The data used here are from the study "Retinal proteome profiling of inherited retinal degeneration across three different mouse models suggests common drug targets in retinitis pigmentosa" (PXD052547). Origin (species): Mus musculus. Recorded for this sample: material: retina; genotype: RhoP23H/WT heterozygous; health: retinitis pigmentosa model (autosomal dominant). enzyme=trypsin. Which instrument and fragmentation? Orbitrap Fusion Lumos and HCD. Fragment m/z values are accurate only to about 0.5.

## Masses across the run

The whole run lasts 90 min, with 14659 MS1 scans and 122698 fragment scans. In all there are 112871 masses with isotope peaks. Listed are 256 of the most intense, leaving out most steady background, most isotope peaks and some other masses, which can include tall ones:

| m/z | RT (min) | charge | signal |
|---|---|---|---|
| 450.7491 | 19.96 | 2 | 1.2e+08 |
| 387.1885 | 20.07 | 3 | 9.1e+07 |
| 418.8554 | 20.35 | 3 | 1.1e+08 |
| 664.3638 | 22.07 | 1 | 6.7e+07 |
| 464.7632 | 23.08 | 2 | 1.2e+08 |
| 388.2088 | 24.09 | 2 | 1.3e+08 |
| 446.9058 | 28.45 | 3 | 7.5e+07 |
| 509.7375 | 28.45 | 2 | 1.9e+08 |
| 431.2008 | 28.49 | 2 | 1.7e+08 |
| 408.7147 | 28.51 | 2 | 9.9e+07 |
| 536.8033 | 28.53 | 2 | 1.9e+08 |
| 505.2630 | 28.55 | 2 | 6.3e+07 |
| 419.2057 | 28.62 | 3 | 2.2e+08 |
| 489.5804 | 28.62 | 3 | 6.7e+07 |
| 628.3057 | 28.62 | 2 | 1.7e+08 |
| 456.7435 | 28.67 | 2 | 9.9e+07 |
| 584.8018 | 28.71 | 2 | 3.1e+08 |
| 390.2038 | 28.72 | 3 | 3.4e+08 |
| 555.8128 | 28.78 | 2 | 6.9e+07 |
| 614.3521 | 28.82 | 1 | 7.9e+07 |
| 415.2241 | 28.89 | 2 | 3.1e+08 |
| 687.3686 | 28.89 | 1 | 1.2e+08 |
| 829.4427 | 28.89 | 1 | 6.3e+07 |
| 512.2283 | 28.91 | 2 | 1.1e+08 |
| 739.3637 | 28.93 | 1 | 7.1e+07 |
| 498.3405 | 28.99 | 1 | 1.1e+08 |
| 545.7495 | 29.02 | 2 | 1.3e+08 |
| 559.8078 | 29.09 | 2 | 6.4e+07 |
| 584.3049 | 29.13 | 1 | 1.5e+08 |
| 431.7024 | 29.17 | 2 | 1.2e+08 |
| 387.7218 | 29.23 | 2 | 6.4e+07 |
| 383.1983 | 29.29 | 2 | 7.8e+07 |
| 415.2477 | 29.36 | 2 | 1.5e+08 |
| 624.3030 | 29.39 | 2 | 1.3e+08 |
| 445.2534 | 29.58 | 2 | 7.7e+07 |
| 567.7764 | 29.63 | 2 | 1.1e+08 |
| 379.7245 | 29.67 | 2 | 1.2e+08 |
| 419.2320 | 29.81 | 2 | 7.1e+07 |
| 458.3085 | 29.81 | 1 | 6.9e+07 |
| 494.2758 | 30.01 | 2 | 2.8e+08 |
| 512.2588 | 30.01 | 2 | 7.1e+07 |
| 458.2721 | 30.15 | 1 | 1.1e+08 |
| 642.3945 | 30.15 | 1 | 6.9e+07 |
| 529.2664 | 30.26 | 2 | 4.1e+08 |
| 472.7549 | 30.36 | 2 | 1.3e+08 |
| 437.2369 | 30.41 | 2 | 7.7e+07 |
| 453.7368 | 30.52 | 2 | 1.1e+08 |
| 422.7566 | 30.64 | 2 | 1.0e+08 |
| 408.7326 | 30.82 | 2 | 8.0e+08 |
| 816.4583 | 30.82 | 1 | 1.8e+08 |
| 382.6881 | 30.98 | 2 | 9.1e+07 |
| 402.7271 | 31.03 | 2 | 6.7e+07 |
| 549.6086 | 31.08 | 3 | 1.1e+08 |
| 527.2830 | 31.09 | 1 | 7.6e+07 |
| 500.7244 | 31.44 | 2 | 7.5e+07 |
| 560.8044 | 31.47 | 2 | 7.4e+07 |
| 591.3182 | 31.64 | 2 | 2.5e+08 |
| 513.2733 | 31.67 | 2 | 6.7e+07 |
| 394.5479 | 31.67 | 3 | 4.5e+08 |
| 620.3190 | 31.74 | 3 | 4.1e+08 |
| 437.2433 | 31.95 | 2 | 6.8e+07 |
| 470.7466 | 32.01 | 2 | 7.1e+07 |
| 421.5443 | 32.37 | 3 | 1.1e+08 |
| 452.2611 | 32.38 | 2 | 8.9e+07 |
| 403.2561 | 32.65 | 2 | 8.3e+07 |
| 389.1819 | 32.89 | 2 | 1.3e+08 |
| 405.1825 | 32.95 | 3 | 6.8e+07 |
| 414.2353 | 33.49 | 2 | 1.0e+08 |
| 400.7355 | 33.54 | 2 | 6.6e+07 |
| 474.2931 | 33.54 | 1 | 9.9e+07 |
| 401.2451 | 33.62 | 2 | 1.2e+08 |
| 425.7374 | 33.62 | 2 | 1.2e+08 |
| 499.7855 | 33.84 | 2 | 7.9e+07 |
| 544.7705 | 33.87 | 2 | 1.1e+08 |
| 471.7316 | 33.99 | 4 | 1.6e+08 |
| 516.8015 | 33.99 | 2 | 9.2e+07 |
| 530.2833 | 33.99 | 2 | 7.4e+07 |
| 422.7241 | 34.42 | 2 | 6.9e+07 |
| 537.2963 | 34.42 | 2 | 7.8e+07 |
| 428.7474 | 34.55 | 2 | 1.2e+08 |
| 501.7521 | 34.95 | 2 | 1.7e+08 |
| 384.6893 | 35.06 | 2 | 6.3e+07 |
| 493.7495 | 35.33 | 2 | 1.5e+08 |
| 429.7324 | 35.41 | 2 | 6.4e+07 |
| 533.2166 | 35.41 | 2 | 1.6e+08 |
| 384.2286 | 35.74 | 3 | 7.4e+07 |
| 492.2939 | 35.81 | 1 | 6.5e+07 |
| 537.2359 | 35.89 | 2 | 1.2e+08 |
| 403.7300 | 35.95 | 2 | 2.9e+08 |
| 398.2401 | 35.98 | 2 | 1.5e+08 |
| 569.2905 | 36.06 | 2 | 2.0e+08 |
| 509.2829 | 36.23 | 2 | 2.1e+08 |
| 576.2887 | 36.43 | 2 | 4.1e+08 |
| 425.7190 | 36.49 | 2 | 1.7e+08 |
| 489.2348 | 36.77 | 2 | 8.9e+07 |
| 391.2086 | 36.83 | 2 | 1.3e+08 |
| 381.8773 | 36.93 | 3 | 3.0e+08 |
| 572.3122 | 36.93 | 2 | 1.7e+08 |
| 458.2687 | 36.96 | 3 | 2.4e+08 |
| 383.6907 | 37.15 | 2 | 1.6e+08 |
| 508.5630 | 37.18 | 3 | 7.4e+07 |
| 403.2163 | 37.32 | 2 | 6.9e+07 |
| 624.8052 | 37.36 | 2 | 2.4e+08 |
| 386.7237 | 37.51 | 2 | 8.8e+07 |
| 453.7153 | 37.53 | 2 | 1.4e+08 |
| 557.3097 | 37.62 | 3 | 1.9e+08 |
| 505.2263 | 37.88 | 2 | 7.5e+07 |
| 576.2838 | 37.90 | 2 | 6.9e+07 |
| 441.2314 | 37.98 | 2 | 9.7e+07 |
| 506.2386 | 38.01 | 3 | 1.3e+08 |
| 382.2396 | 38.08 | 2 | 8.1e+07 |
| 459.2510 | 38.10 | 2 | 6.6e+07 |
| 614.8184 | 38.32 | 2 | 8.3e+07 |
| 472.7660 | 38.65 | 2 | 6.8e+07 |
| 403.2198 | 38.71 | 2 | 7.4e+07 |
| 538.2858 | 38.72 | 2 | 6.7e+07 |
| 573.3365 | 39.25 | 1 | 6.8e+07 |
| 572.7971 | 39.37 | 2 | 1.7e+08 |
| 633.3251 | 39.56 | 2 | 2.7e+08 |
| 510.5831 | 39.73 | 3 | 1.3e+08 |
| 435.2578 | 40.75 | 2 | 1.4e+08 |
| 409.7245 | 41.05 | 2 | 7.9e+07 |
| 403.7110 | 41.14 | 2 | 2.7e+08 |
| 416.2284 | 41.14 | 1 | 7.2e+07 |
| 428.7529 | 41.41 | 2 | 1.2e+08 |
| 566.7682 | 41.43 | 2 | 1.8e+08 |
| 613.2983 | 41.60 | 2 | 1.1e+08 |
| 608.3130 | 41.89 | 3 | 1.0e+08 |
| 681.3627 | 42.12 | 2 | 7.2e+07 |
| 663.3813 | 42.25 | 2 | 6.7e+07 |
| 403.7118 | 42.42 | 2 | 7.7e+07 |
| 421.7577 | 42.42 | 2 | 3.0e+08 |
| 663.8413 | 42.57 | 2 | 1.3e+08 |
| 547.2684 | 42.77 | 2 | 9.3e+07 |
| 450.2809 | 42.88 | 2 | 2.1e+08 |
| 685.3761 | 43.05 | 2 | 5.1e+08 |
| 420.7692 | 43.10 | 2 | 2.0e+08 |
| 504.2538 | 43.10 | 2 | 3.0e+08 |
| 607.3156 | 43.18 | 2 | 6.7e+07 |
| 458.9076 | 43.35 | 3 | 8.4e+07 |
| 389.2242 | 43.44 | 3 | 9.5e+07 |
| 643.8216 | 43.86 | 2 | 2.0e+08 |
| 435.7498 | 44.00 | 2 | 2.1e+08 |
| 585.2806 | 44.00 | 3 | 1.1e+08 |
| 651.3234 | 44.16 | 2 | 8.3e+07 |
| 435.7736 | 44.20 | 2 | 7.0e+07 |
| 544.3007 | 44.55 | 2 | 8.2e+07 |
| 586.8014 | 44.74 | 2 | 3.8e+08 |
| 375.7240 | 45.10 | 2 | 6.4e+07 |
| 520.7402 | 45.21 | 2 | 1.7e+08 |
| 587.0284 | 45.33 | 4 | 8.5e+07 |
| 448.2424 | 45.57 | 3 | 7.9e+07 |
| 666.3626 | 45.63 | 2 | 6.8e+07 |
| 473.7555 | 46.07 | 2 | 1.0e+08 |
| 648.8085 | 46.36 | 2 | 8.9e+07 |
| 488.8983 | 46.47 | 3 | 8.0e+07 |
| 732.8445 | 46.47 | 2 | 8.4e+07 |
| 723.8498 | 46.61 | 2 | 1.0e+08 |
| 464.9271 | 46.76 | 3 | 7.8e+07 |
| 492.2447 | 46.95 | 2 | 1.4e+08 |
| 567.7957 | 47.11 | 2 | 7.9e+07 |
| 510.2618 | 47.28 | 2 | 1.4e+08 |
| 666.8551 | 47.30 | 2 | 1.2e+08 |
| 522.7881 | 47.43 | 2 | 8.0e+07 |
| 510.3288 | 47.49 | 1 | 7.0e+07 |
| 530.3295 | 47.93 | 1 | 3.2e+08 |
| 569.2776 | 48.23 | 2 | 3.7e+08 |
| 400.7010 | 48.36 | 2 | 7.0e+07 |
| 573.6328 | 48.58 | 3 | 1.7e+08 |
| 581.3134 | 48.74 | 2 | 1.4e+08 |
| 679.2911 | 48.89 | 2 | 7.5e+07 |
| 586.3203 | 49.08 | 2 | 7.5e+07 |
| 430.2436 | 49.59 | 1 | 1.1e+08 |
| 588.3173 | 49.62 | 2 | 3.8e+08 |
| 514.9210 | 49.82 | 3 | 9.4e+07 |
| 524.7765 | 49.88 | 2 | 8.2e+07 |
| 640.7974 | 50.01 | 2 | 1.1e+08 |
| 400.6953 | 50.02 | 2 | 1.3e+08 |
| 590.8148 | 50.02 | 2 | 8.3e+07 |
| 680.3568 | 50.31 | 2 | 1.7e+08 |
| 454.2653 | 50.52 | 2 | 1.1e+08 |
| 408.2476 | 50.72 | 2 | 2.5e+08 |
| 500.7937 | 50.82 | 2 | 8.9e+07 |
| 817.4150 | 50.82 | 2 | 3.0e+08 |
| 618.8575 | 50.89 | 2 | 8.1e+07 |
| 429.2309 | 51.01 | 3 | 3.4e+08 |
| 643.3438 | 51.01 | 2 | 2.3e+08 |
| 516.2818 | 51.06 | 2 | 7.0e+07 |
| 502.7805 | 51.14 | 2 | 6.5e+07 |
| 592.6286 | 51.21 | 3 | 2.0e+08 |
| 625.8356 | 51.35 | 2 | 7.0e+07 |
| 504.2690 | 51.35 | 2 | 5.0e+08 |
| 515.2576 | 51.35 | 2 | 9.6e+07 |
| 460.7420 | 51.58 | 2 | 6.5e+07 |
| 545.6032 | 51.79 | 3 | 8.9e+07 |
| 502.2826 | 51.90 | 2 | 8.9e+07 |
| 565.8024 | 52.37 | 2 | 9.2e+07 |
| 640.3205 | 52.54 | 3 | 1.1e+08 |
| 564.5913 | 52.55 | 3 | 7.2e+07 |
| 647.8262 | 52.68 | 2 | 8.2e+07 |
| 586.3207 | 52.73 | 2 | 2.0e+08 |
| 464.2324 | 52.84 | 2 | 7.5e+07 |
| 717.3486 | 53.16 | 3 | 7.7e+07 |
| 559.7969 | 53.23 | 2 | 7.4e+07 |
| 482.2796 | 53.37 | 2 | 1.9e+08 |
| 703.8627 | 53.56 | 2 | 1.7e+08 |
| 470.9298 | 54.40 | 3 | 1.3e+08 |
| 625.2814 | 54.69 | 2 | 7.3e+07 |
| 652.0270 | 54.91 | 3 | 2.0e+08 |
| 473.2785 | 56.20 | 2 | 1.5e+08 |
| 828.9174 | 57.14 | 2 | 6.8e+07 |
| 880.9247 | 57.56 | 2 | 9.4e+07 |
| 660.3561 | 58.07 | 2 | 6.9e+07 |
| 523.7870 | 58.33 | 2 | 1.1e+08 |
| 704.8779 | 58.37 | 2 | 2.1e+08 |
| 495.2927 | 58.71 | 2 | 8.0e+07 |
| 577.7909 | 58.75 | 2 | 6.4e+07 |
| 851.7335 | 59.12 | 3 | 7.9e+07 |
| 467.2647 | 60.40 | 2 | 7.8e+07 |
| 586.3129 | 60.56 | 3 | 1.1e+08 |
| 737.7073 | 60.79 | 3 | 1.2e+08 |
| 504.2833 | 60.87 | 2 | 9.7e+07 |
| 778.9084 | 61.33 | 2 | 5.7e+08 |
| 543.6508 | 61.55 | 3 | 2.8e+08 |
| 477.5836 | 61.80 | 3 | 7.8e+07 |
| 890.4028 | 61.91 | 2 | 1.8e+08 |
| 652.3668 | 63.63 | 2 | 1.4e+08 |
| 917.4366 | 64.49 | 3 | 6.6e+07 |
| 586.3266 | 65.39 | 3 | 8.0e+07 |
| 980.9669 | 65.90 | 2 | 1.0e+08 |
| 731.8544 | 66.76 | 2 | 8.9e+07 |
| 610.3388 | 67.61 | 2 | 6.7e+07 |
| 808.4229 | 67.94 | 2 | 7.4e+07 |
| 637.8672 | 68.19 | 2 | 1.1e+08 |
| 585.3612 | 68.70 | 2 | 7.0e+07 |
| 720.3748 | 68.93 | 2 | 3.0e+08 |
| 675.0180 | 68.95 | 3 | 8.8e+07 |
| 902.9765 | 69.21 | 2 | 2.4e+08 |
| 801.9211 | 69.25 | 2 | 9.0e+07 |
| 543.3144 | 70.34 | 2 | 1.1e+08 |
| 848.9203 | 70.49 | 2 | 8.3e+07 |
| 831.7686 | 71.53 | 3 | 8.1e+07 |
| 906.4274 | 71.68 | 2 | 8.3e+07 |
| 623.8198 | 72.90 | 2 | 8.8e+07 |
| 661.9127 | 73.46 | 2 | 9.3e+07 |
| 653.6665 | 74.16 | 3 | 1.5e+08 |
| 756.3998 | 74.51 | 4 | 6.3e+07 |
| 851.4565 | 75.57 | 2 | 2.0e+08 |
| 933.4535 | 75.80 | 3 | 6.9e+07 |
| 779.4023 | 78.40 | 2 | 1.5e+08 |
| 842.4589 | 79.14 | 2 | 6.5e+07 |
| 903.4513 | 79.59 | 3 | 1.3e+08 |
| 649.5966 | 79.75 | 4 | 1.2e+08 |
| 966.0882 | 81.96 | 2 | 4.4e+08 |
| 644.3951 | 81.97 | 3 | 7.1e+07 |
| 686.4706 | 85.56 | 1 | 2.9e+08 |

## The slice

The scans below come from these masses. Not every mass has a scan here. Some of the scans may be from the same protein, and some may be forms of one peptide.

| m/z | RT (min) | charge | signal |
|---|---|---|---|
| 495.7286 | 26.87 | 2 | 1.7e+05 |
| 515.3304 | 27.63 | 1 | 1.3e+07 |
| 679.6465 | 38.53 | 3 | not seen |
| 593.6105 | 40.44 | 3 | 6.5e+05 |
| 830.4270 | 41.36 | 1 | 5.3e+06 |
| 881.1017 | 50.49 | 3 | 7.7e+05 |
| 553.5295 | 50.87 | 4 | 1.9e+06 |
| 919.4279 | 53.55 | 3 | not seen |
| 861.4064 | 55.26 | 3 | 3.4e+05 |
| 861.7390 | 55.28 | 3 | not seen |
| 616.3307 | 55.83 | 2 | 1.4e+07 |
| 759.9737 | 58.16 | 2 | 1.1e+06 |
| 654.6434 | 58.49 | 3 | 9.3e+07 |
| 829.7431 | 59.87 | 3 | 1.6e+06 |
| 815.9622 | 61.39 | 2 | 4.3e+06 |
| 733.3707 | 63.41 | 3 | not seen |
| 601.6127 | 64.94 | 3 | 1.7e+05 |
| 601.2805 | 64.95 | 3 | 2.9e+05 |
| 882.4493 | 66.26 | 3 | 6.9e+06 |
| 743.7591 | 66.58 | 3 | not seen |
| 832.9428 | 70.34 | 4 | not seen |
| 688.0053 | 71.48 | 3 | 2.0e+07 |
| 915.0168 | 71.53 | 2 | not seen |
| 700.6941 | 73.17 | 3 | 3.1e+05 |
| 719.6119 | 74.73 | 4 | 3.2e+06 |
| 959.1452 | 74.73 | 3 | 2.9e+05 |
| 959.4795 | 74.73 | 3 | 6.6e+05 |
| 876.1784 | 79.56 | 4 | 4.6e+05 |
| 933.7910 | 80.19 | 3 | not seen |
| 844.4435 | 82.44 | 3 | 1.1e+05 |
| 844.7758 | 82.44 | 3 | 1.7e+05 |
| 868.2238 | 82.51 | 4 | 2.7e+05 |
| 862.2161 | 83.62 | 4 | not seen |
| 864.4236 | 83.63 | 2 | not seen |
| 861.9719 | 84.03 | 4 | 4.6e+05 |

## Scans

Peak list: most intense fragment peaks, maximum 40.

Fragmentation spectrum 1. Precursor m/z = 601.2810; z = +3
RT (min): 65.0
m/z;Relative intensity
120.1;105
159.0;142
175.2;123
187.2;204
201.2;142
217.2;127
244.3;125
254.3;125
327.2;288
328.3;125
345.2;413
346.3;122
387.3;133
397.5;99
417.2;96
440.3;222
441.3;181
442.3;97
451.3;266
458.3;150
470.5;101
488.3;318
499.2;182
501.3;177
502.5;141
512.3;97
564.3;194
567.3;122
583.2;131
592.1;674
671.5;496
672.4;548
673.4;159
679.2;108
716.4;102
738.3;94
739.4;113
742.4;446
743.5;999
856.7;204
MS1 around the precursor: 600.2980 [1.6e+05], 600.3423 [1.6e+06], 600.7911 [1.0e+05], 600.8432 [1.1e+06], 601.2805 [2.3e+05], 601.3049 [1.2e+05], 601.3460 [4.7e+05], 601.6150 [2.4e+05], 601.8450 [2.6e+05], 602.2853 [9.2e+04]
Ions assigned: y1 +R (175.2), y3 +AV (345.2), y4 +R (501.3), y15++ (743.5), b7 (488.3), y3-H2O (327.2)
Call: AASSGGGSDAC(cam)PEGPRAVR
Confidence: probable, 90%
Also possible: nothing close

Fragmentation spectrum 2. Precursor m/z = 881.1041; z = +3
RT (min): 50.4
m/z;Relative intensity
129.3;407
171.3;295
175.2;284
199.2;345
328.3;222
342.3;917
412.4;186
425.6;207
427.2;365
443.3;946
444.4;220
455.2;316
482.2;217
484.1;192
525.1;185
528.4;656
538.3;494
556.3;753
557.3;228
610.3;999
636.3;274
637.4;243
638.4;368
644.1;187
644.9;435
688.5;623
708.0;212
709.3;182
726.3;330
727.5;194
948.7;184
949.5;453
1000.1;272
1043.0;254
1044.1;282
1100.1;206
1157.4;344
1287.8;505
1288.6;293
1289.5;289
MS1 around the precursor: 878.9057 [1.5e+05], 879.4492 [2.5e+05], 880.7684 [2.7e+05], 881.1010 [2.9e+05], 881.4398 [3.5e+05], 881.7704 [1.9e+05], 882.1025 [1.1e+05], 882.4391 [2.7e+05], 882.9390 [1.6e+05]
Ions assigned: y1 +R (175.2), y6 (688.5), y11 (1287.8), y17++ (949.5), y19++ +ST (1043.0), y21++ +DI (1157.4), b2 +TP (199.2), b3 +E (328.3), b4 +D (443.3), b5 +I (556.3), b5-H2O (538.3), a2 (171.3), b14++ or b7-H2O (726.3), b4 isotope (444.4), b5 isotope (557.3), y11 isotope (1288.6)
Call: TPEDISTPPEGTKPC(cam)LQTPVTSER picked at isotope +1
Confidence: likely, 70%
Also possible: TPEDISTPPEGTKPC(cam)LQ(deam)TPVTSER (unlikely, 15%)

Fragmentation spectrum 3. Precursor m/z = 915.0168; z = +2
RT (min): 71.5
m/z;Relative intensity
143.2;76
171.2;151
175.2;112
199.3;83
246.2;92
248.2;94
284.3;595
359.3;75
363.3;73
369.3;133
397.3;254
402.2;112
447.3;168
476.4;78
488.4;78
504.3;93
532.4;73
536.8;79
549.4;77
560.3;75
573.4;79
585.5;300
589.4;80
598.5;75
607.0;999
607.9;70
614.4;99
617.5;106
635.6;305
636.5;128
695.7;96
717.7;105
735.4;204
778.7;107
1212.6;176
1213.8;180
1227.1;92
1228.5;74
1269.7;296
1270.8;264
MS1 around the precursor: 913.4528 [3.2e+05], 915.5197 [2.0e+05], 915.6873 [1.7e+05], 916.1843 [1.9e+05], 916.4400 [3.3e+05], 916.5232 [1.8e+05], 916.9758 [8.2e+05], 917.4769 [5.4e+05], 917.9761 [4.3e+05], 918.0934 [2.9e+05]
Ions assigned: none made
Call: no confident match

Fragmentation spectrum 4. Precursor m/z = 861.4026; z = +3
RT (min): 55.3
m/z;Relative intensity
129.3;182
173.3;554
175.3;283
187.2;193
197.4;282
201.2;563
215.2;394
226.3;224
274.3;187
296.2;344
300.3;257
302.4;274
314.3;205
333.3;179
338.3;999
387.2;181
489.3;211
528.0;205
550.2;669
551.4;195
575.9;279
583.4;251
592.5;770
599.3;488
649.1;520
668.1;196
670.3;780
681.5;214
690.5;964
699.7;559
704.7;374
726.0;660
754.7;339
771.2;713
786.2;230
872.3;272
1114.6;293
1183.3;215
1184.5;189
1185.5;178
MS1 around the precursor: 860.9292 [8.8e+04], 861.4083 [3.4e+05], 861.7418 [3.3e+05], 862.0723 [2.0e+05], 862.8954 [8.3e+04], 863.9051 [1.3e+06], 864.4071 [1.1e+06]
Ions assigned: y1 +R (175.3), y2 +Y (338.3), y4 +C(cam)T (599.3), y5 +A (670.3), y6 +T (771.2), y7 +T (872.3), y9 +EI (1114.6), b2 +SI (201.2), b3 +V (300.3), b10++ (528.0), b11++ +E (592.5), b12++ +L (649.1), b13++ +T (699.7), b11-H2O++ (583.4), b13-H2O++ (690.5), b14-H2O++ (726.0), a2 (173.3)
Call: SIVQGC(cam)HNSAELTAEITTAC(cam)TYR
Confidence: confident, 99%
Also possible: nothing close

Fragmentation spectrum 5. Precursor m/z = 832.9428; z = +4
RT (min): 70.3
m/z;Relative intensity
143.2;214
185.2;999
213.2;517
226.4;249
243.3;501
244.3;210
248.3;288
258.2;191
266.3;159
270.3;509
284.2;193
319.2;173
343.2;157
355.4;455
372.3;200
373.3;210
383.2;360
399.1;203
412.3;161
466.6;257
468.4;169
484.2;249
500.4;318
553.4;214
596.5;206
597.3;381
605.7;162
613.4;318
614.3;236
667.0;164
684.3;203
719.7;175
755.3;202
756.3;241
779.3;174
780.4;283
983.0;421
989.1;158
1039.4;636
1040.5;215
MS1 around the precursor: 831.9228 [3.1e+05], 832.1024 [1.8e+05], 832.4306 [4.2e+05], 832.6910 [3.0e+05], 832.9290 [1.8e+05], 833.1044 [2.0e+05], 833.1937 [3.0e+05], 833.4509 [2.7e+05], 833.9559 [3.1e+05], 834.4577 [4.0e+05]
Ions assigned: y3 +HQK (412.3), y13++ (755.3), y27+++ (1039.4), b2 +LV (213.2), b3 +G (270.3), b4 +I (383.2), y2-NH3 (258.2), y7-H2O (780.4), a2 (185.2), a5 (468.4)
Call: LVGILDILDEENRLPQPSDQHFTSVVHQK picked at isotope +1
Confidence: possible, 60%
Also possible: nothing close

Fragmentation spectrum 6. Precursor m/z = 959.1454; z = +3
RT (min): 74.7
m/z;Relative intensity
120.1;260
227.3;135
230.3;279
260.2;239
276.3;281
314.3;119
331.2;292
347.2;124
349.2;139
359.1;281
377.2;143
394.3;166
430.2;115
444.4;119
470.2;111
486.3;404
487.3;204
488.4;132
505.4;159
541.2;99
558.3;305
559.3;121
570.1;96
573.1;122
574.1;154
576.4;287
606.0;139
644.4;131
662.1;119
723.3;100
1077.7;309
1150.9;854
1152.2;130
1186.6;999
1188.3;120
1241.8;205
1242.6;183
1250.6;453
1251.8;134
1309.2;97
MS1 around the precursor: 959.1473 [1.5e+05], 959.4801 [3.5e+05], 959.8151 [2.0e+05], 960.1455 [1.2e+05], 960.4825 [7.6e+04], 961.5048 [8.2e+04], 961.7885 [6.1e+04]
Ions assigned: y2 +IK (260.2), y4 +PE (486.3), y6 +AS (644.4), y10++ (570.1), y12++ +LA (662.1), y20++ (1150.9), y21++ +A (1186.6), y22++ +Q (1250.6), b3 +AGT (230.3), b4 +F (377.2), b5 +Q (505.4), b6 +A (576.4), b7 +F (723.3), b21++ (1152.2), b6-H2O (558.3), a4 (349.2), imm F (120.1), b6-H2O isotope (559.3)
Call: AGTFQAFEQFGQQLLAHGHYASPEIK
Confidence: probable, 90%
Also possible: nothing close

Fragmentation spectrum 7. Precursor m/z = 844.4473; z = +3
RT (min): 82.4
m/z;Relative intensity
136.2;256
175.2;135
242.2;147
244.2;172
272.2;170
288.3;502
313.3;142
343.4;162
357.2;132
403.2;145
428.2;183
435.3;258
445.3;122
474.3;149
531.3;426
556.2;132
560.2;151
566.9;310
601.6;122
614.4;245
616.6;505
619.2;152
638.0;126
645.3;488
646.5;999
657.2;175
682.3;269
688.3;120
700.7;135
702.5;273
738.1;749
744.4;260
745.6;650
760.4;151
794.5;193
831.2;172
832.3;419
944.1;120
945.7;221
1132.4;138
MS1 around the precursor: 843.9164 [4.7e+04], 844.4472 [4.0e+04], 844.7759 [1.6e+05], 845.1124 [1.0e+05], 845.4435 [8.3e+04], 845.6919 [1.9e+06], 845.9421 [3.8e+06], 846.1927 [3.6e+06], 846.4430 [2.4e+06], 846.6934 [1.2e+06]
Ions assigned: y1 +R (175.2), y2 +L (288.3), y3 +D (403.2), y4 +A (474.3), y5 +G (531.3), y6 +N (645.3), y7 +V (744.4), y14++ (700.7), b3 +GLA (242.2), b4 +A (313.3), b5 +D (428.2), b6 +Q (556.2), b7 +T (657.2), b11 (1132.4), b11++ (566.9), b12++ +V (616.6), b14++ +GD (702.5), b15++ +A (738.1), b16++ +I (794.5), b19++ +LSV (944.1)
Call: GLAADQTQALYVGDAILSVNGADLR
Confidence: confident, 99%
Also possible: nothing close

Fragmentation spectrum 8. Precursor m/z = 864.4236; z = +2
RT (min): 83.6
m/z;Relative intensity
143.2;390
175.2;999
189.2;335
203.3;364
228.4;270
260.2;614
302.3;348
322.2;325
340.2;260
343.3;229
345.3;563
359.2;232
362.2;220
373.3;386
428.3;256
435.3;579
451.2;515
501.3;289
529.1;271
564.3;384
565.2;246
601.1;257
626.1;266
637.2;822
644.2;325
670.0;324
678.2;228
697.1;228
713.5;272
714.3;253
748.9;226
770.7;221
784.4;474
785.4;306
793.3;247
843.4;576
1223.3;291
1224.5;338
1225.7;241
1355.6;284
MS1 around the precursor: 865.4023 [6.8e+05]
Ions assigned: y1 +R (175.2), y2 +F (322.2), y3 +I (435.3), y5 +SD (637.2), y6 +F (784.4), y13++ (770.7), b2 +MG (189.2), b3 +I (302.3), b4 +G (359.2), b6 +GL (529.1), b7 +D (644.2), a6 (501.3), y6 isotope (785.4)
Call: MGIGGLDK(carb)EFSDIFR
Confidence: probable, 85%
Also possible: nothing close

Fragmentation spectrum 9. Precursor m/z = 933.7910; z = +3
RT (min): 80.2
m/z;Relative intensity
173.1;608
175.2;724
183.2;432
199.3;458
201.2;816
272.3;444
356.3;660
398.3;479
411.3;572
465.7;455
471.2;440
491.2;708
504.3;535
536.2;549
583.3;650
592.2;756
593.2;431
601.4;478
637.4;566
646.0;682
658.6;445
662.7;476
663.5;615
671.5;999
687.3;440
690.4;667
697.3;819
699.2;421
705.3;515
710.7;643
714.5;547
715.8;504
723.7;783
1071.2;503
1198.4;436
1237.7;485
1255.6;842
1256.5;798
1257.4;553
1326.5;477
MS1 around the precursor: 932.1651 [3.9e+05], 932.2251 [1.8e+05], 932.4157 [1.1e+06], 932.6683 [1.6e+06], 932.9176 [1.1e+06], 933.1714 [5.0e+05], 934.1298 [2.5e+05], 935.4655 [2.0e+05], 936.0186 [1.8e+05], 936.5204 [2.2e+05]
Ions assigned: y1 +R (175.2), y4 +FWE (637.4), y11 (1255.6), y12 +A (1326.5), b6 (697.3), b12++ (671.5), y11 isotope (1256.5)
Call: KVIEINPYLLGTMAGGAADC(cam)SFWER picked at isotope +1
Confidence: possible, 50%
Also possible: KVIEIN(deam)PYLLGTMAGGAADC(cam)SFWER (unlikely, 10%)

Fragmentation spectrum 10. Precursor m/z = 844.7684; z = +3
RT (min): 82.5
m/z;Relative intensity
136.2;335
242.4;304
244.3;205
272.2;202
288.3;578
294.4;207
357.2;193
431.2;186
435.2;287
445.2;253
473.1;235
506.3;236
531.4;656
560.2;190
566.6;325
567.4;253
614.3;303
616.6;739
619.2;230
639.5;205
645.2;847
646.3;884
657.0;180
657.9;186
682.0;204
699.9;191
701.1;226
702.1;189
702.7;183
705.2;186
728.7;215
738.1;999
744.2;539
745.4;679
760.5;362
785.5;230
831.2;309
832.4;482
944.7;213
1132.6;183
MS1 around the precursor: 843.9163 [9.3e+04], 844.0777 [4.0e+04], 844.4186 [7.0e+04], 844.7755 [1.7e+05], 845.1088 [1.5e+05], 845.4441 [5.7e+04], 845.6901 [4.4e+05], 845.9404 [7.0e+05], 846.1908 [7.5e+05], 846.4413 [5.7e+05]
Compared with scan 7, the neutral mass is about 0.96 Da heavier. Shared peaks include that scan's b11, b12++, b14++, b15++, y2, y5 and y14++.
Ions assigned: y2 +LR (288.3), y5 +GAD (531.4), y6 +N(deam) (646.3), y7 +V (745.4), y8 +S (832.4), y14++ (701.1), b8 (785.5), b11 +ALY (1132.6), b12++ +V (616.6), b13++ +G (645.2), b14++ +D (702.7), b15++ +A (738.1), imm Y (136.2)
Call: GLAADQTQALYVGDAILSVN(deam)GADLR
Confidence: probable, 90%
Also possible: nothing close

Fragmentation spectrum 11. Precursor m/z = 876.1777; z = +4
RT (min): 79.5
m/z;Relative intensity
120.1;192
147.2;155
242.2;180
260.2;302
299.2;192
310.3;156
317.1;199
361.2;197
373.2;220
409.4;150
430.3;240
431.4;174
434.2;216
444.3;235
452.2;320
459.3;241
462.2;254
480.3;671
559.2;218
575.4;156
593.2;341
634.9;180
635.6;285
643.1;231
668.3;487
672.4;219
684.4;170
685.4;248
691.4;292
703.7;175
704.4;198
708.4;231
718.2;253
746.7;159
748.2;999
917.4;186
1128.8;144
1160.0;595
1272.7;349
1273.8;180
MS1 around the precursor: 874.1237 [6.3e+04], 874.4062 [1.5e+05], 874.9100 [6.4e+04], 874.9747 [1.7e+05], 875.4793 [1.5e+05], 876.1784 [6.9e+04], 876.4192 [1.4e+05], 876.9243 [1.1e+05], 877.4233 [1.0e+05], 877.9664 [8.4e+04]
Ions assigned: y3 +SVR (361.2), y6 +GC(cam)L (691.4), y8 +PE (917.4), y8++ (459.3), b10++ (643.1), b12++ +PL (748.2), b17+++ (668.3), imm F (120.1)
Call: RYPLEDHPEFPLPPDVVFFC(cam)QPEGC(cam)LSVR picked at isotope +1
Confidence: likely, 65%
Also possible: nothing close

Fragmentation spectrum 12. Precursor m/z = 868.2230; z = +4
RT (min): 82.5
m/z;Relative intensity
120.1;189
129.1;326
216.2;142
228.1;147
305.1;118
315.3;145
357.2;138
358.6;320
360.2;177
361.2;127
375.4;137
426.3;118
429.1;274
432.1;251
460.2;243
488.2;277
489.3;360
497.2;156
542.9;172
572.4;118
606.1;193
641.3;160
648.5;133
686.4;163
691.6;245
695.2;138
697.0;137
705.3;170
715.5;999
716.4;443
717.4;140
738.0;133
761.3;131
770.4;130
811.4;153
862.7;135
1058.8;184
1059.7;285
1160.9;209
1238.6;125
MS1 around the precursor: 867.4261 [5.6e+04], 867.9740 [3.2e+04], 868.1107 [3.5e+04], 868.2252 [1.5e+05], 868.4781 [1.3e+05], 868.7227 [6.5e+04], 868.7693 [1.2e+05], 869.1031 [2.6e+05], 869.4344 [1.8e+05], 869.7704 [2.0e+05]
Ions assigned: y5 (489.3), y7 +PE (715.5), y7++ (358.6), y8 +F (862.7), y14++ (738.0), b5 (572.4), b6 +N (686.4), b14++ (705.3), y1-H2O (129.1), y8++ or y4 (432.1), imm F (120.1), y7 isotope (716.4)
Call: IKQDSNLIGPEGGVLSSTVVSQVQAVFPEGALTK picked at isotope +1
Confidence: probable, 85%
Also possible: nothing close

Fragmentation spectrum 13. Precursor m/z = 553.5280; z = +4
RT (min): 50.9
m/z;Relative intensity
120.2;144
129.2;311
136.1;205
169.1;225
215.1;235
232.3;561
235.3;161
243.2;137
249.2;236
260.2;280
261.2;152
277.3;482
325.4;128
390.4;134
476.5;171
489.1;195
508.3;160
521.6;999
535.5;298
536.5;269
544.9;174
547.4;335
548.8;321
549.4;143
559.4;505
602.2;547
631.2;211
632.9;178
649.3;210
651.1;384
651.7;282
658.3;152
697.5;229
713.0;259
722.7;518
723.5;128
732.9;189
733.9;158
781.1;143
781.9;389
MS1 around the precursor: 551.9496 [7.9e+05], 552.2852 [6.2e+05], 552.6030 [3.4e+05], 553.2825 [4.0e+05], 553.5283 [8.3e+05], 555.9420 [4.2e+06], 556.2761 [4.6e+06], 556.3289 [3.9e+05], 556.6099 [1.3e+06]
Ions assigned: y8++ (476.5), y11++ +NAK (632.9), y12++ +E (697.5), y13++ +A (732.9), y13+++ (489.1), y14++ +P (781.9), y15+++ +L (559.4), b2 +C(cam)V (260.2), b5 +FEL (649.3), y1-H2O (129.2), a2 (232.3), y14+++ or b9-H2O++ (521.6), y5 or y16+++ (602.2), b17+++ or y17+++ (651.1), p-H2O++++ (548.8), imm F (120.2)
Call: C(cam)VFELPAENAKPHDVEINK picked at isotope +1
Confidence: probable, 85%
Also possible: nothing close

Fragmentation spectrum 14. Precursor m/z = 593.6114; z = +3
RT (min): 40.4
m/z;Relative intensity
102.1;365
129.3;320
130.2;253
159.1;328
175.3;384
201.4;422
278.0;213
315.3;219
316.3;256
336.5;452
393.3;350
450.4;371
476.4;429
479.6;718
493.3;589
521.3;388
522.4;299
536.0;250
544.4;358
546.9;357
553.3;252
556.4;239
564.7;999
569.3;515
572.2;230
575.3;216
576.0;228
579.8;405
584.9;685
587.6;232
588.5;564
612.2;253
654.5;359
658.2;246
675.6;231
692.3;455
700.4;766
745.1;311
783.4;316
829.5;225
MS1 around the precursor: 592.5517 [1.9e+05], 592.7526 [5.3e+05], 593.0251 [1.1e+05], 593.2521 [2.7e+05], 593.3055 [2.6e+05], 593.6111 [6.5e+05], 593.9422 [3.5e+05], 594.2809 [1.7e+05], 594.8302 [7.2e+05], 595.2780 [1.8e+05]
Ions assigned: y1 +R (175.3), y3 +FK(carb) (493.3), y5 +QA (692.3), b5 (569.3), b6 +M (700.4), b7 +E (829.5), b8++ +E (479.6), b9++ +E (544.4), y5-NH3 (675.6), a1 (129.3)
Call: RPAEDMEEEQAFK(carb)R
Confidence: probable, 90%
Also possible: nothing close

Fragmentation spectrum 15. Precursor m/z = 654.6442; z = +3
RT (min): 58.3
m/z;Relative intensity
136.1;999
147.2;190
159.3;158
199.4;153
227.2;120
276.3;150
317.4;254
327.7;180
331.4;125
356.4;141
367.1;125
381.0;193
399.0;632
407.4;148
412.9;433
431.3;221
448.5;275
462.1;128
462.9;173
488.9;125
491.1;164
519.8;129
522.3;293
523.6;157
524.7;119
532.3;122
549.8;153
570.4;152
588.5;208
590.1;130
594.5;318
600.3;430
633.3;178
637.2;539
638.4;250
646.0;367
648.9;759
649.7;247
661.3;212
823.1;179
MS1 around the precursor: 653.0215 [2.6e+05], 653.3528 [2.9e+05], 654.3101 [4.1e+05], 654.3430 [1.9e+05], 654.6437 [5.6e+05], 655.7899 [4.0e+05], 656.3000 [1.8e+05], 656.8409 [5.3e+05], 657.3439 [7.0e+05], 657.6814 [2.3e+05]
Ions assigned: y1 +K (147.2), y2 +E (276.3), y3 +M (407.4), y4 +D (522.3), y5 +D (637.2), y8++ +TNW (519.8), y11++ +GII (661.3), y15+++ (600.3), imm Y (136.1), imm W (159.3)
Call: YPIEHGIITNWDDMEK picked at isotope +1
Confidence: probable, 85%
Also possible: nothing close

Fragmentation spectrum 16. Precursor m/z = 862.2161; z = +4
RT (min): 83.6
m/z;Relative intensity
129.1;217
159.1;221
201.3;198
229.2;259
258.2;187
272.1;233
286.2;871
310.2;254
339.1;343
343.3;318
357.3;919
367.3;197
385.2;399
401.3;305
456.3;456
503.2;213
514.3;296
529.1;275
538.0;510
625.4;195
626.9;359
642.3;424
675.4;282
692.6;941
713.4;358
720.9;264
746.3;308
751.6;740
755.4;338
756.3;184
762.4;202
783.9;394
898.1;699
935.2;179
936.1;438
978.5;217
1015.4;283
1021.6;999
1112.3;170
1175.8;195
Ions assigned: y8++ (456.3), y11++ +LID (626.9), y19+++ (713.4), y21++ +LV (1175.8), y24+++ +NNI (898.1), y26+++ +QL (978.5), y27+++ +E (1021.6), b2 +ID (229.2), b3 +G (286.2), b4 +V (385.2), b5 +E (514.3), b6 +Q (642.3), b7 +L (755.4), b4-H2O (367.3), a2 (201.3), a3 (258.2), b7 isotope (756.3)
Call: IDGVEQLNNILVIGMTN(deam)RPDLIDEALLRPGR
Confidence: unlikely, 20%
Also possible: IDGVEQLNN(deam)ILVIGMTNRPDLIDEALLRPGR (unlikely, 5%); IDGVEQLN(deam)NILVIGMTNRPDLIDEALLRPGR (unlikely, 5%)

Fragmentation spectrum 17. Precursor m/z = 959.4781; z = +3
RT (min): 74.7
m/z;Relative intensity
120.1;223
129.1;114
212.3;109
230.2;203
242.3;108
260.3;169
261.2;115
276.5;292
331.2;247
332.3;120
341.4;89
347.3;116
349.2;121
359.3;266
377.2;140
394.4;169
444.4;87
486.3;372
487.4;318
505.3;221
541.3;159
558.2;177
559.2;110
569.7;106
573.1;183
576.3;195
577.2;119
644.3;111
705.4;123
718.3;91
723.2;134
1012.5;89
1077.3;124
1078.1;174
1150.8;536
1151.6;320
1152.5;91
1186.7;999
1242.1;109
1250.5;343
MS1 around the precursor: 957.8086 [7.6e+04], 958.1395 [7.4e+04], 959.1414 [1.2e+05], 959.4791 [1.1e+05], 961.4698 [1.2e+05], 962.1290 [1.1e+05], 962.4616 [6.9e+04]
Ions assigned: y2 +IK (260.3), y4 +PE (486.3), y5 +S (573.1), y6 +A (644.3), y10++ (569.7), y13++ +LLA (718.3), y18++ (1012.5), y19++ +E (1077.3), y20++ +F (1150.8), y22++ +QA (1250.5), b3 +AGT (230.2), b4 +F (377.2), b5 +Q (505.3), b6 +A (576.3), b7 +F (723.2), y2-H2O (242.3), b4-H2O (359.3), b6-H2O (558.2), b7-H2O (705.4), a4 (349.2), b2 or y1-H2O (129.1), imm F (120.1)
Call: AGTFQAFEQFGQQLLAHGHYASPEIK picked at isotope +1
Confidence: possible, 55%
Also possible: AGTFQAFEQFGQQ(deam)LLAHGHYASPEIK (unlikely, 15%); AGTFQAFEQFGQ(deam)QLLAHGHYASPEIK (unlikely, 10%); AGTFQAFEQ(deam)FGQQLLAHGHYASPEIK (unlikely, 10%)

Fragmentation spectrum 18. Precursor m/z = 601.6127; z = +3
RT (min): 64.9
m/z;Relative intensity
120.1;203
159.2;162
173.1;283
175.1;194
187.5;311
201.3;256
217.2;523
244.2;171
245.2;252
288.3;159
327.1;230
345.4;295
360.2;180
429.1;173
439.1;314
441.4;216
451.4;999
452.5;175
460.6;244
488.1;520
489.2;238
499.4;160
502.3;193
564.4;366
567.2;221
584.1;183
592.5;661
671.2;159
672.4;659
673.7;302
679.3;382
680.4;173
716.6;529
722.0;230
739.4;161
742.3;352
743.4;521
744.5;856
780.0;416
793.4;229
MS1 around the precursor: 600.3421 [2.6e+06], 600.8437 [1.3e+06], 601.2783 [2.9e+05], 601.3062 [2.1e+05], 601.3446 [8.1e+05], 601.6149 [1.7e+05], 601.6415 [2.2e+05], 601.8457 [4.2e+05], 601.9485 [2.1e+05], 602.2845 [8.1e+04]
Ions assigned: none made
Call: no reliable match

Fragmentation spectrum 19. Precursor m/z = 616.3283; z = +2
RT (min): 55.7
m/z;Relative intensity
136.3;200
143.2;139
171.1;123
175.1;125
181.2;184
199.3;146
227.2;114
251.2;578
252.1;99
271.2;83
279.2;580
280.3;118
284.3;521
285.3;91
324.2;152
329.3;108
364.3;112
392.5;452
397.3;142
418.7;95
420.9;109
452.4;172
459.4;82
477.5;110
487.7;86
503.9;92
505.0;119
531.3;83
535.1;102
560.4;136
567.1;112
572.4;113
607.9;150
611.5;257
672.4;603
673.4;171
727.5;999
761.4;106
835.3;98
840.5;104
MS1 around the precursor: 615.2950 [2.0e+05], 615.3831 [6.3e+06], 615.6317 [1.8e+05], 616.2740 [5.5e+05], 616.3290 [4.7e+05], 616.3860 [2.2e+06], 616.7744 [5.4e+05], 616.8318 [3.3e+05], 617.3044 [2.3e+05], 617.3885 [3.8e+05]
Ions assigned: y3 +C(cam)GK (364.3), y7 (672.4), y8 +Y (835.3), y10++ +LL (531.3), b2 +GI (171.1), b3 +L (284.3), b4 +L (397.3), b5 +Y (560.4), a2 (143.2), a9 (840.5), imm Y (136.3), y7 isotope (673.4)
Call: GILLYGPPGC(cam)GK
Confidence: confident, 98%
Also possible: nothing close

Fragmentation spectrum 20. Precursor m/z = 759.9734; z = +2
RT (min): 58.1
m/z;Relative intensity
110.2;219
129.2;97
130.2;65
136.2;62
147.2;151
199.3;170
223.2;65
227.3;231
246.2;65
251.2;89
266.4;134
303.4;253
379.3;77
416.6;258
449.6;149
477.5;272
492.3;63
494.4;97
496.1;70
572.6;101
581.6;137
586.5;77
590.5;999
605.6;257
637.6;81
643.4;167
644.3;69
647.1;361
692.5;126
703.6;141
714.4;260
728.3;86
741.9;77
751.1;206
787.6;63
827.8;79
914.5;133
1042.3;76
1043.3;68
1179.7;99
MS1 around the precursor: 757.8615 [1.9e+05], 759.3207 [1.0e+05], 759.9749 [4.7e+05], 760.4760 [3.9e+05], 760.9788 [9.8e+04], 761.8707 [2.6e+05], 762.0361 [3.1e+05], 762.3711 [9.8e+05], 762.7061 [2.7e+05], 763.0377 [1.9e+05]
Ions assigned: y1 +K (147.2), y2 +V (246.2), y3 +G (303.4), y4 +I (416.6), y6 +GI (586.5), y7 +G (643.4), y8 +A (714.4), y9 +L (827.8), y10 +S (914.5), y12 +HQ (1179.7), y12++ (590.5), y13++ +I (647.1), y14++ +L (703.6), b2 +LL (227.3), b4 +IH (477.5), b5 +Q (605.6), b6 +S (692.5), b10++ (496.1), b13++ +IIG (637.6), y1-H2O (129.2), y12-H2O++ (581.6), b7-H2O (787.6), a2 (199.3), p-H2O++ (751.1), imm H (110.2), y7 isotope (644.3)
Call: LLIHQSLAGGIIGVK
Confidence: confident, 99%
Also possible: nothing close

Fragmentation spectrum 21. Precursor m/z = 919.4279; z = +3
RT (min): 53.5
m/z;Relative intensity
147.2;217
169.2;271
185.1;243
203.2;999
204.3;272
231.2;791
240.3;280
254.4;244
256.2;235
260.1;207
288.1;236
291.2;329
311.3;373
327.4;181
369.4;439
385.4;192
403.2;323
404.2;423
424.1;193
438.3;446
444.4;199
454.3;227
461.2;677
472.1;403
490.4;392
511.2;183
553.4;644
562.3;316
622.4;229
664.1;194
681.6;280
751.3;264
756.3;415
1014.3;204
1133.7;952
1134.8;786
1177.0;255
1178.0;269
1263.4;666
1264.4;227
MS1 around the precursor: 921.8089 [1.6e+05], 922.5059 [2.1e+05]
Ions assigned: y1 +K (147.2), y3 +SG (291.2), y4 +F (438.3), y5 +D (553.4), y6 +Q (681.6), y13+++ (511.2), y18++ (1014.3), y21++ +PAA (1133.7), y21+++ (756.3), y22++ +S (1177.0), y24++ +GD (1263.4), b2 +TE (231.2), b3 +G (288.1), b4 +D (403.2), b5 +S (490.4), b4-H2O (385.4), a2 (203.2), a3 (260.1)
Call: TEGDSPAAALSPQMHQEPVQQDFSGK picked at isotope +1
Confidence: probable, 85%
Also possible: nothing close

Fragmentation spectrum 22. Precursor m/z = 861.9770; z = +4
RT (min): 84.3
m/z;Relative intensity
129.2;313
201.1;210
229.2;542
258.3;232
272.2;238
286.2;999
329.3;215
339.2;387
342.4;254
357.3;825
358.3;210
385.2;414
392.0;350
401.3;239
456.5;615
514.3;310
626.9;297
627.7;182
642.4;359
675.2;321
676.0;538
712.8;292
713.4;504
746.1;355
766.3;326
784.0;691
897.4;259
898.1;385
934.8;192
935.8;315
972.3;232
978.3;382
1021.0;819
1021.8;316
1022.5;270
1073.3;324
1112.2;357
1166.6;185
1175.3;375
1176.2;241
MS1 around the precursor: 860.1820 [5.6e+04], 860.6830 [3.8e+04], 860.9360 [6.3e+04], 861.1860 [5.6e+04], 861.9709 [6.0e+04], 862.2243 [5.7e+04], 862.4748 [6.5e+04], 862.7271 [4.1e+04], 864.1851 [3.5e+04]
Ions assigned: y3 +PGR (329.3), y7++ (392.0), y8++ +E (456.5), y11++ +LID (626.9), y19+++ (713.4), y20+++ +V (746.1), y21++ +L (1175.3), y21+++ (784.0), y27+++ (1021.0), y29+++ +GV (1073.3), b2 +ID (229.2), b3 +G (286.2), b4 +V (385.2), b5 +E (514.3), b6 +Q (642.4), a2 (201.1), a3 (258.3), y26-H2O+++ or y26-NH3+++ (972.3), y21-H2O++ or y21-NH3++ (1166.6)
Call: IDGVEQLNNILVIGMTNRPDLIDEALLRPGR
Confidence: probable, 90%
Also possible: nothing close

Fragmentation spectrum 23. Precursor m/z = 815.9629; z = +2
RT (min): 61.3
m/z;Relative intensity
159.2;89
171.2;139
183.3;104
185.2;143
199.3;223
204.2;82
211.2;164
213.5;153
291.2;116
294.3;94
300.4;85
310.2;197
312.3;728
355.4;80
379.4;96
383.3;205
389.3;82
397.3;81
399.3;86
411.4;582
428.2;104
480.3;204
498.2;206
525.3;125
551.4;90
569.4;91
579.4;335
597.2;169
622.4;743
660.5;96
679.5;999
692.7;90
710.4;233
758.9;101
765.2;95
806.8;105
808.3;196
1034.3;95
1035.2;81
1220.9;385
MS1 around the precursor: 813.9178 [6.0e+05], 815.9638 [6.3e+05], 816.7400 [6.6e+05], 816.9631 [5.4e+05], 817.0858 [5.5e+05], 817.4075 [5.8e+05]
Ions assigned: y2 +GK (204.2), y3 +S (291.2), y4 +H (428.2), y5 +P (525.3), y6 +P (622.4), y7 +G (679.5), y8 +E (808.3), y10 +LL (1034.3), y12 +SV (1220.9), y13++ +V (660.5), b2 +TP (199.3), b3 +L (312.3), b4 +V (411.4), b5 +S (498.2), b6 +V (597.2), b7 +L (710.4), b3-H2O (294.3), b5-H2O (480.3), b6-H2O (579.4), a2 (171.2), a4 (383.3), a6 (569.4)
Call: TPLVSVLLEGPPHSGK
Confidence: confident, 99%
Also possible: nothing close

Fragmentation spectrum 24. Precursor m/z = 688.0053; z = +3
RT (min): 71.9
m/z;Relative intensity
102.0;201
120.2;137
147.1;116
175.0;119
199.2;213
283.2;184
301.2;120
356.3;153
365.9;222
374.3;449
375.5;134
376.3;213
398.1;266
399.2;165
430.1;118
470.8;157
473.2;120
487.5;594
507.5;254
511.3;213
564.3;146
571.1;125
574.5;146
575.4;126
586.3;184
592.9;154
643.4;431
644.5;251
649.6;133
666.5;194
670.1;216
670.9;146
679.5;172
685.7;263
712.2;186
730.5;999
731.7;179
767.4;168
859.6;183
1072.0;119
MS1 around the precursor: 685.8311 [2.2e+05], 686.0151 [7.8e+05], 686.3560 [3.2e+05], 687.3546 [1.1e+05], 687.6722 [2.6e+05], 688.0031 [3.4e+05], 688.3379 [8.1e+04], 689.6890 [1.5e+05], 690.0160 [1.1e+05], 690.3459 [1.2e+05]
Ions assigned: none made
Call: no reliable match

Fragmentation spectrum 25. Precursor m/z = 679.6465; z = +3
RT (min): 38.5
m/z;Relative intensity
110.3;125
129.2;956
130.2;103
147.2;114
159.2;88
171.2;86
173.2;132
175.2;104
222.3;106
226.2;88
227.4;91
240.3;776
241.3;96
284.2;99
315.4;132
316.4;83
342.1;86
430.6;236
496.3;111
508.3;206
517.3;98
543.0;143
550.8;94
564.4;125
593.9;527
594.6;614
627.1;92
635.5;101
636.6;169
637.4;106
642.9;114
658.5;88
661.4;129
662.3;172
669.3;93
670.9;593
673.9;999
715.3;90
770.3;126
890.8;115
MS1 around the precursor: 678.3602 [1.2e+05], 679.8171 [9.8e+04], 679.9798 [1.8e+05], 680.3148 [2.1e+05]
Ions assigned: y1 +K (147.2), y4 +SPW (517.3), y10++ (642.9), y15++ (890.8), y15+++ (593.9), y1-H2O (129.2), p-H2O+++ (673.9), imm H (110.3), imm W (159.2)
Call: EKPGPEDNLHDQC(cam)SPWK
Confidence: probable, 90%
Also possible: nothing close

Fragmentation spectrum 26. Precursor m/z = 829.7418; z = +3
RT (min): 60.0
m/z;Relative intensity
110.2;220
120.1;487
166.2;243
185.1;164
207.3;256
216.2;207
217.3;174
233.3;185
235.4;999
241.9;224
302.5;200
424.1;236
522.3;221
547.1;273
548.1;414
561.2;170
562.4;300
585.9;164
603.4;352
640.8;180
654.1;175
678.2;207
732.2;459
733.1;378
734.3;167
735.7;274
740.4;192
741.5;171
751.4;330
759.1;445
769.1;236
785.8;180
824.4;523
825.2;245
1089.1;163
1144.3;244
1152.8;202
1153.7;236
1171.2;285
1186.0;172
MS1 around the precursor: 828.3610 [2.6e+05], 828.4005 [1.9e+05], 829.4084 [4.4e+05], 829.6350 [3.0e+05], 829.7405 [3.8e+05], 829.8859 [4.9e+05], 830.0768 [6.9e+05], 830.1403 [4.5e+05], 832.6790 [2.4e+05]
Ions assigned: none made
Call: no peptide assigned

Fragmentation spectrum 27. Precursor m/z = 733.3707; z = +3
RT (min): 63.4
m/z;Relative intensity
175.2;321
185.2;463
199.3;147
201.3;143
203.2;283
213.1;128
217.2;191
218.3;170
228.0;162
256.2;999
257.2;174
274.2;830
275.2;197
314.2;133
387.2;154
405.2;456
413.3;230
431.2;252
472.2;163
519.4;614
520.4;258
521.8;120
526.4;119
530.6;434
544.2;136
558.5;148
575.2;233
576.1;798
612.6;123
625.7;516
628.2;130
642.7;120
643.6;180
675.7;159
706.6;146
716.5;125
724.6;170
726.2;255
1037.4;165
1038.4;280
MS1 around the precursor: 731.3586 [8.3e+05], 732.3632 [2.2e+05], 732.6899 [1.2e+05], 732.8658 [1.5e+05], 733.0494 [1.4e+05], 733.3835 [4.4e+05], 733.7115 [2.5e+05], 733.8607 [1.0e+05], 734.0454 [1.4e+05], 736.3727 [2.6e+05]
Ions assigned: y2 +AK (218.3), y7 (716.5), y10++ +PSH (519.4), y11++ +I (576.1), y12++ +V (625.7), b2 +DS (203.2), b3 +A (274.2), b4 +M (405.2), b2-H2O (185.2), b3-H2O (256.2), b4-H2O (387.2), a2 (175.2)
Call: DSAMIDDTVVIPSHQVSALAK picked at isotope +1
Confidence: unlikely, 30%
Also possible: DSAMIDDTVVIPSHQ(deam)VSALAK (unlikely, 20%)

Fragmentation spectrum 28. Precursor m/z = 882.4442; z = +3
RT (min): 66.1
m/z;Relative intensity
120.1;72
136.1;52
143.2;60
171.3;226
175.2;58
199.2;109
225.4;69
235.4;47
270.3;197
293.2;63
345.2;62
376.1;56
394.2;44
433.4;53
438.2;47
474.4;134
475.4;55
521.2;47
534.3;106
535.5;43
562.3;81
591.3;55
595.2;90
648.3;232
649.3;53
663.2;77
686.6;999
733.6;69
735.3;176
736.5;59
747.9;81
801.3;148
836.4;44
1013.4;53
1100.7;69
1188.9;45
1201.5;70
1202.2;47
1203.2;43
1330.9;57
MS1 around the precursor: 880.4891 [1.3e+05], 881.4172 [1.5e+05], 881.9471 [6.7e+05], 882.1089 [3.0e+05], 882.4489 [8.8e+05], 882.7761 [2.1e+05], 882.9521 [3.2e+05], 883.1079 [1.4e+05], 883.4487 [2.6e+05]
Ions assigned: y4 (534.3), y5 +G (591.3), y6 +G (648.3), y7 +S (735.3), y8 +T (836.4), b2 +VV (199.2), b12++ (595.2), a2 (171.3), b3 or b6++ (270.3), imm F (120.1), y4 isotope (535.5), y6 isotope (649.3), y7 isotope (736.5)
Call: VVAGVLHLGNIDFEEAGSTSGGC(cam)NLK picked at isotope +1
Confidence: probable, 85%
Also possible: nothing close

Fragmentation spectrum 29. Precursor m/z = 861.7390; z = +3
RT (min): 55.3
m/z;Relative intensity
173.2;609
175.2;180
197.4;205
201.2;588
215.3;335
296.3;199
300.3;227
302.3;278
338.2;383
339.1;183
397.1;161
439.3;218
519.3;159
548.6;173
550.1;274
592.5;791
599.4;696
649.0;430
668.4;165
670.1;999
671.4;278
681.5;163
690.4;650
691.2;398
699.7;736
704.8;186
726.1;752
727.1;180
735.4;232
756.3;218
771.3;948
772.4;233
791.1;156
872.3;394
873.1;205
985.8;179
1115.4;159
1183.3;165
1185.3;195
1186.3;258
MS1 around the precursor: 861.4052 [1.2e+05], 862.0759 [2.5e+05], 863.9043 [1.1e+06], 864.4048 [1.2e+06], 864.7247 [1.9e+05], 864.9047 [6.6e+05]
Ions assigned: y1 +R (175.2), y2 +Y (338.2), y3 +T (439.3), y4 +C(cam) (599.4), y5 +A (670.1), y6 +T (771.3), y7 +T (872.3), b2 +SI (201.2), b3 +V (300.3), b11++ (592.5), b12++ +L (649.0), b13++ +T (699.7), b13-H2O++ (690.4), b14-H2O++ (726.1), a2 (173.2), b11 or y21-NH3++ (1183.3), y6 isotope (772.4), y7 isotope (873.1)
Call: SIVQGC(cam)HNSAELTAEITTAC(cam)TYR picked at isotope +1
Confidence: probable, 85%
Also possible: nothing close

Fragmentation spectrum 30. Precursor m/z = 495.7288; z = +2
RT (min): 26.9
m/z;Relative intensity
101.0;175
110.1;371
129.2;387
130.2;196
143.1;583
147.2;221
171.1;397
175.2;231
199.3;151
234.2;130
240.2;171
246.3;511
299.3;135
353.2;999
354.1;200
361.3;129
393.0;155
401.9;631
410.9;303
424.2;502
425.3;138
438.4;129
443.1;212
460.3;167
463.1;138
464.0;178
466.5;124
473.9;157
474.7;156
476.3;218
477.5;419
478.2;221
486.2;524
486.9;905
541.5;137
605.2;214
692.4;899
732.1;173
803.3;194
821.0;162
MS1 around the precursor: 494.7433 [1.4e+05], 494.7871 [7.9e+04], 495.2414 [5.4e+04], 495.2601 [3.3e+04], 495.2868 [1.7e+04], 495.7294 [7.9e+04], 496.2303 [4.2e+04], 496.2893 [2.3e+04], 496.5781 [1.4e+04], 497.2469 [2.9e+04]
Ions assigned: y1 +R (175.2), y2 +A (246.3), y3 +D (361.3), y4 +D (476.3), y5 +E (605.2), y6 +S (692.4), y7++ +Q (410.9), y8++ +V (460.3), b2 +AV (171.1), b3 +Q (299.3), y7-NH3 (803.3), a2 (143.1), p-H2O++ (486.9)
Call: AVQSEDDAR
Confidence: confident, 99%
Also possible: nothing close

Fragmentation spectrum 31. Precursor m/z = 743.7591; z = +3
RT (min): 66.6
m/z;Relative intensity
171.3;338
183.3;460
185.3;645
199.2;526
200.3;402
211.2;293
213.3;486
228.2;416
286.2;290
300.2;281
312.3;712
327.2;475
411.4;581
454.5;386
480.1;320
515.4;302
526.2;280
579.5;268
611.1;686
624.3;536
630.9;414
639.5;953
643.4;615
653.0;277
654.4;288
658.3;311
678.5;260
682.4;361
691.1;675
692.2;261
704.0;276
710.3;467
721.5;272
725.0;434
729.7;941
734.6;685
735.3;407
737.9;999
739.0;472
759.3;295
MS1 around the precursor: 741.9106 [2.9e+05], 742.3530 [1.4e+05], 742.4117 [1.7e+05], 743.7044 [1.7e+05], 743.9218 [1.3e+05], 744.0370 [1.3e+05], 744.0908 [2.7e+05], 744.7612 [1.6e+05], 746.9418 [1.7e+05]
Ions assigned: y12++ (611.1), y13++ +G (639.5), y14++ +E (704.0), b2 +TP (199.2), b3 +L (312.3), b4 +V (411.4), b6-H2O (579.5), a2 (171.3), y21+++ or b7 (710.3), p-H2O+++ (737.9)
Call: TPLVSVLLEGPPHSGK(carb)TALAAK
Confidence: unlikely, 30%
Also possible: nothing close

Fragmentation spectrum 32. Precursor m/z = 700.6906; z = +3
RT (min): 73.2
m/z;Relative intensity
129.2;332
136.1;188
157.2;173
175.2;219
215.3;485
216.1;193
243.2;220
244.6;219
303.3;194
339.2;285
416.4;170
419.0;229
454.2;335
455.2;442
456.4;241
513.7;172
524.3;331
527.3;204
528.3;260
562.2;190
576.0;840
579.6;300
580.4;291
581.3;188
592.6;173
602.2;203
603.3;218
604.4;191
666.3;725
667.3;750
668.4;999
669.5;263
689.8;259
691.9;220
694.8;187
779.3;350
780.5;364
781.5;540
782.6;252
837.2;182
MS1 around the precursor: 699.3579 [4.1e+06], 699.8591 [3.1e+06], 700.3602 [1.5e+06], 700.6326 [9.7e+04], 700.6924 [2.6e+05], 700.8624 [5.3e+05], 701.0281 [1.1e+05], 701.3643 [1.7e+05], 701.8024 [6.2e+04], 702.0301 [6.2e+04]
Ions assigned: none made
Call: no reliable match

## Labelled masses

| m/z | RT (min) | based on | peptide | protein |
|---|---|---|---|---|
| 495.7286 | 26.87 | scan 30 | AVQSEDDAR | Madd |
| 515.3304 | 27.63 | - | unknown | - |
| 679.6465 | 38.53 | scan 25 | EKPGPEDNLHDQC(cam)SPWK | Folr1 |
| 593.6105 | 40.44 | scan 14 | RPAEDMEEEQAFK(carb)R | Hnrnpk |
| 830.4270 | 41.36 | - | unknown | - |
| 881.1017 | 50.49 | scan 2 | TPEDISTPPEGTKPC(cam)LQTPVTSER picked at isotope +1 (uncertain) | Ank2 |
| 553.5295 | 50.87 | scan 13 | C(cam)VFELPAENAKPHDVEINK picked at isotope +1 | Vapb |
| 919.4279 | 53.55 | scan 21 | TEGDSPAAALSPQMHQEPVQQDFSGK picked at isotope +1 | Ank2 |
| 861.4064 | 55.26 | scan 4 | SIVQGC(cam)HNSAELTAEITTAC(cam)TYR | Sntb1 |
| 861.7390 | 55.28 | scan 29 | SIVQGC(cam)HNSAELTAEITTAC(cam)TYR picked at isotope +1 | Sntb1 |
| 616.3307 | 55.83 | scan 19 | GILLYGPPGC(cam)GK | Nsf |
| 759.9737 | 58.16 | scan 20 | LLIHQSLAGGIIGVK | Hnrnpk |
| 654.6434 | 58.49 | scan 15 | YPIEHGIITNWDDMEK picked at isotope +1 | - |
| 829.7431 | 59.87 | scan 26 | unknown | - |
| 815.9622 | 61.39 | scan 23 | TPLVSVLLEGPPHSGK | Nsf |
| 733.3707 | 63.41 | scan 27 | DSAMIDDTVVIPSHQVSALAK picked at isotope +1 (only a guess) | Ank2, if the peptide is right |
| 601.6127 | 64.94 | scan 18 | unknown | - |
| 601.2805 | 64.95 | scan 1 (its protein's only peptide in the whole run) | AASSGGGSDAC(cam)PEGPRAVR | Ier5 (rests on one peptide) |
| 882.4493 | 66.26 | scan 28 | VVAGVLHLGNIDFEEAGSTSGGC(cam)NLK picked at isotope +1 | Myo6 |
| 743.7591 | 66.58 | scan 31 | TPLVSVLLEGPPHSGK(carb)TALAAK (only a guess) | Nsf, if the peptide is right |
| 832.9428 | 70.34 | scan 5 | LVGILDILDEENRLPQPSDQHFTSVVHQK picked at isotope +1 (uncertain) | Myo6, if the peptide is right |
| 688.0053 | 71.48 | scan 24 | unknown | - |
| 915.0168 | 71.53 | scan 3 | unknown | - |
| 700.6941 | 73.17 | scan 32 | unknown | - |
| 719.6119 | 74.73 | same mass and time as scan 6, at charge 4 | AGTFQAFEQFGQQLLAHGHYASPEIK | Sptan1 |
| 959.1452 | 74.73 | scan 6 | AGTFQAFEQFGQQLLAHGHYASPEIK | Sptan1 |
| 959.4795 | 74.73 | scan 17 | AGTFQAFEQFGQQLLAHGHYASPEIK picked at isotope +1 (modification uncertain) | Sptan1 |
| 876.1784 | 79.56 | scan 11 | RYPLEDHPEFPLPPDVVFFC(cam)QPEGC(cam)LSVR picked at isotope +1 (uncertain) | Madd, if the peptide is right |
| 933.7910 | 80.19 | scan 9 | KVIEINPYLLGTMAGGAADC(cam)SFWER picked at isotope +1 (only a guess) | Psmb5, if the peptide is right |
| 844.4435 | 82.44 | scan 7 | GLAADQTQALYVGDAILSVNGADLR | Sntb1 |
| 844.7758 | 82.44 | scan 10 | GLAADQTQALYVGDAILSVN(deam)GADLR | Sntb1 |
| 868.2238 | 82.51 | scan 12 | IKQDSNLIGPEGGVLSSTVVSQVQAVFPEGALTK picked at isotope +1 | Ank2 |
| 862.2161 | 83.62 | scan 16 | IDGVEQLNNILVIGMTN(deam)RPDLIDEALLRPGR (only a guess) | Nsf, if the peptide is right |
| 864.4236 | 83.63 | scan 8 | MGIGGLDK(carb)EFSDIFR | Nsf |
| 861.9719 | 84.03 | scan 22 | IDGVEQLNNILVIGMTNRPDLIDEALLRPGR | Nsf |

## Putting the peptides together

- Scans 2, 12 and 21: 3 peptides of Ankyrin-2 (Ank2, Q8C8R3). These scans cover residues 1124-1157, 3682-3707 and 3739-3762 of its 3898 residues. Scan 27 may belong here too.
- Scans 4, 7, 10 and 29: 2 peptides of Beta-1-syntrophin (Sntb1, Q99L88). These scans cover residues 144-168 and 426-448 of its 537 residues.
- Scans 8, 19, 22 and 23: 4 peptides of Vesicle-fusing ATPase (Nsf, P46460). These scans cover residues 218-232, 255-266, 358-388 and 534-549 of its 744 residues. Scans 16 and 31 may belong here too.
- Scans 14 and 20: 2 peptides of Heterogeneous nuclear ribonucleoprotein K (Hnrnpk, P61979). These scans cover residues 22-35 and 149-163 of its 463 residues.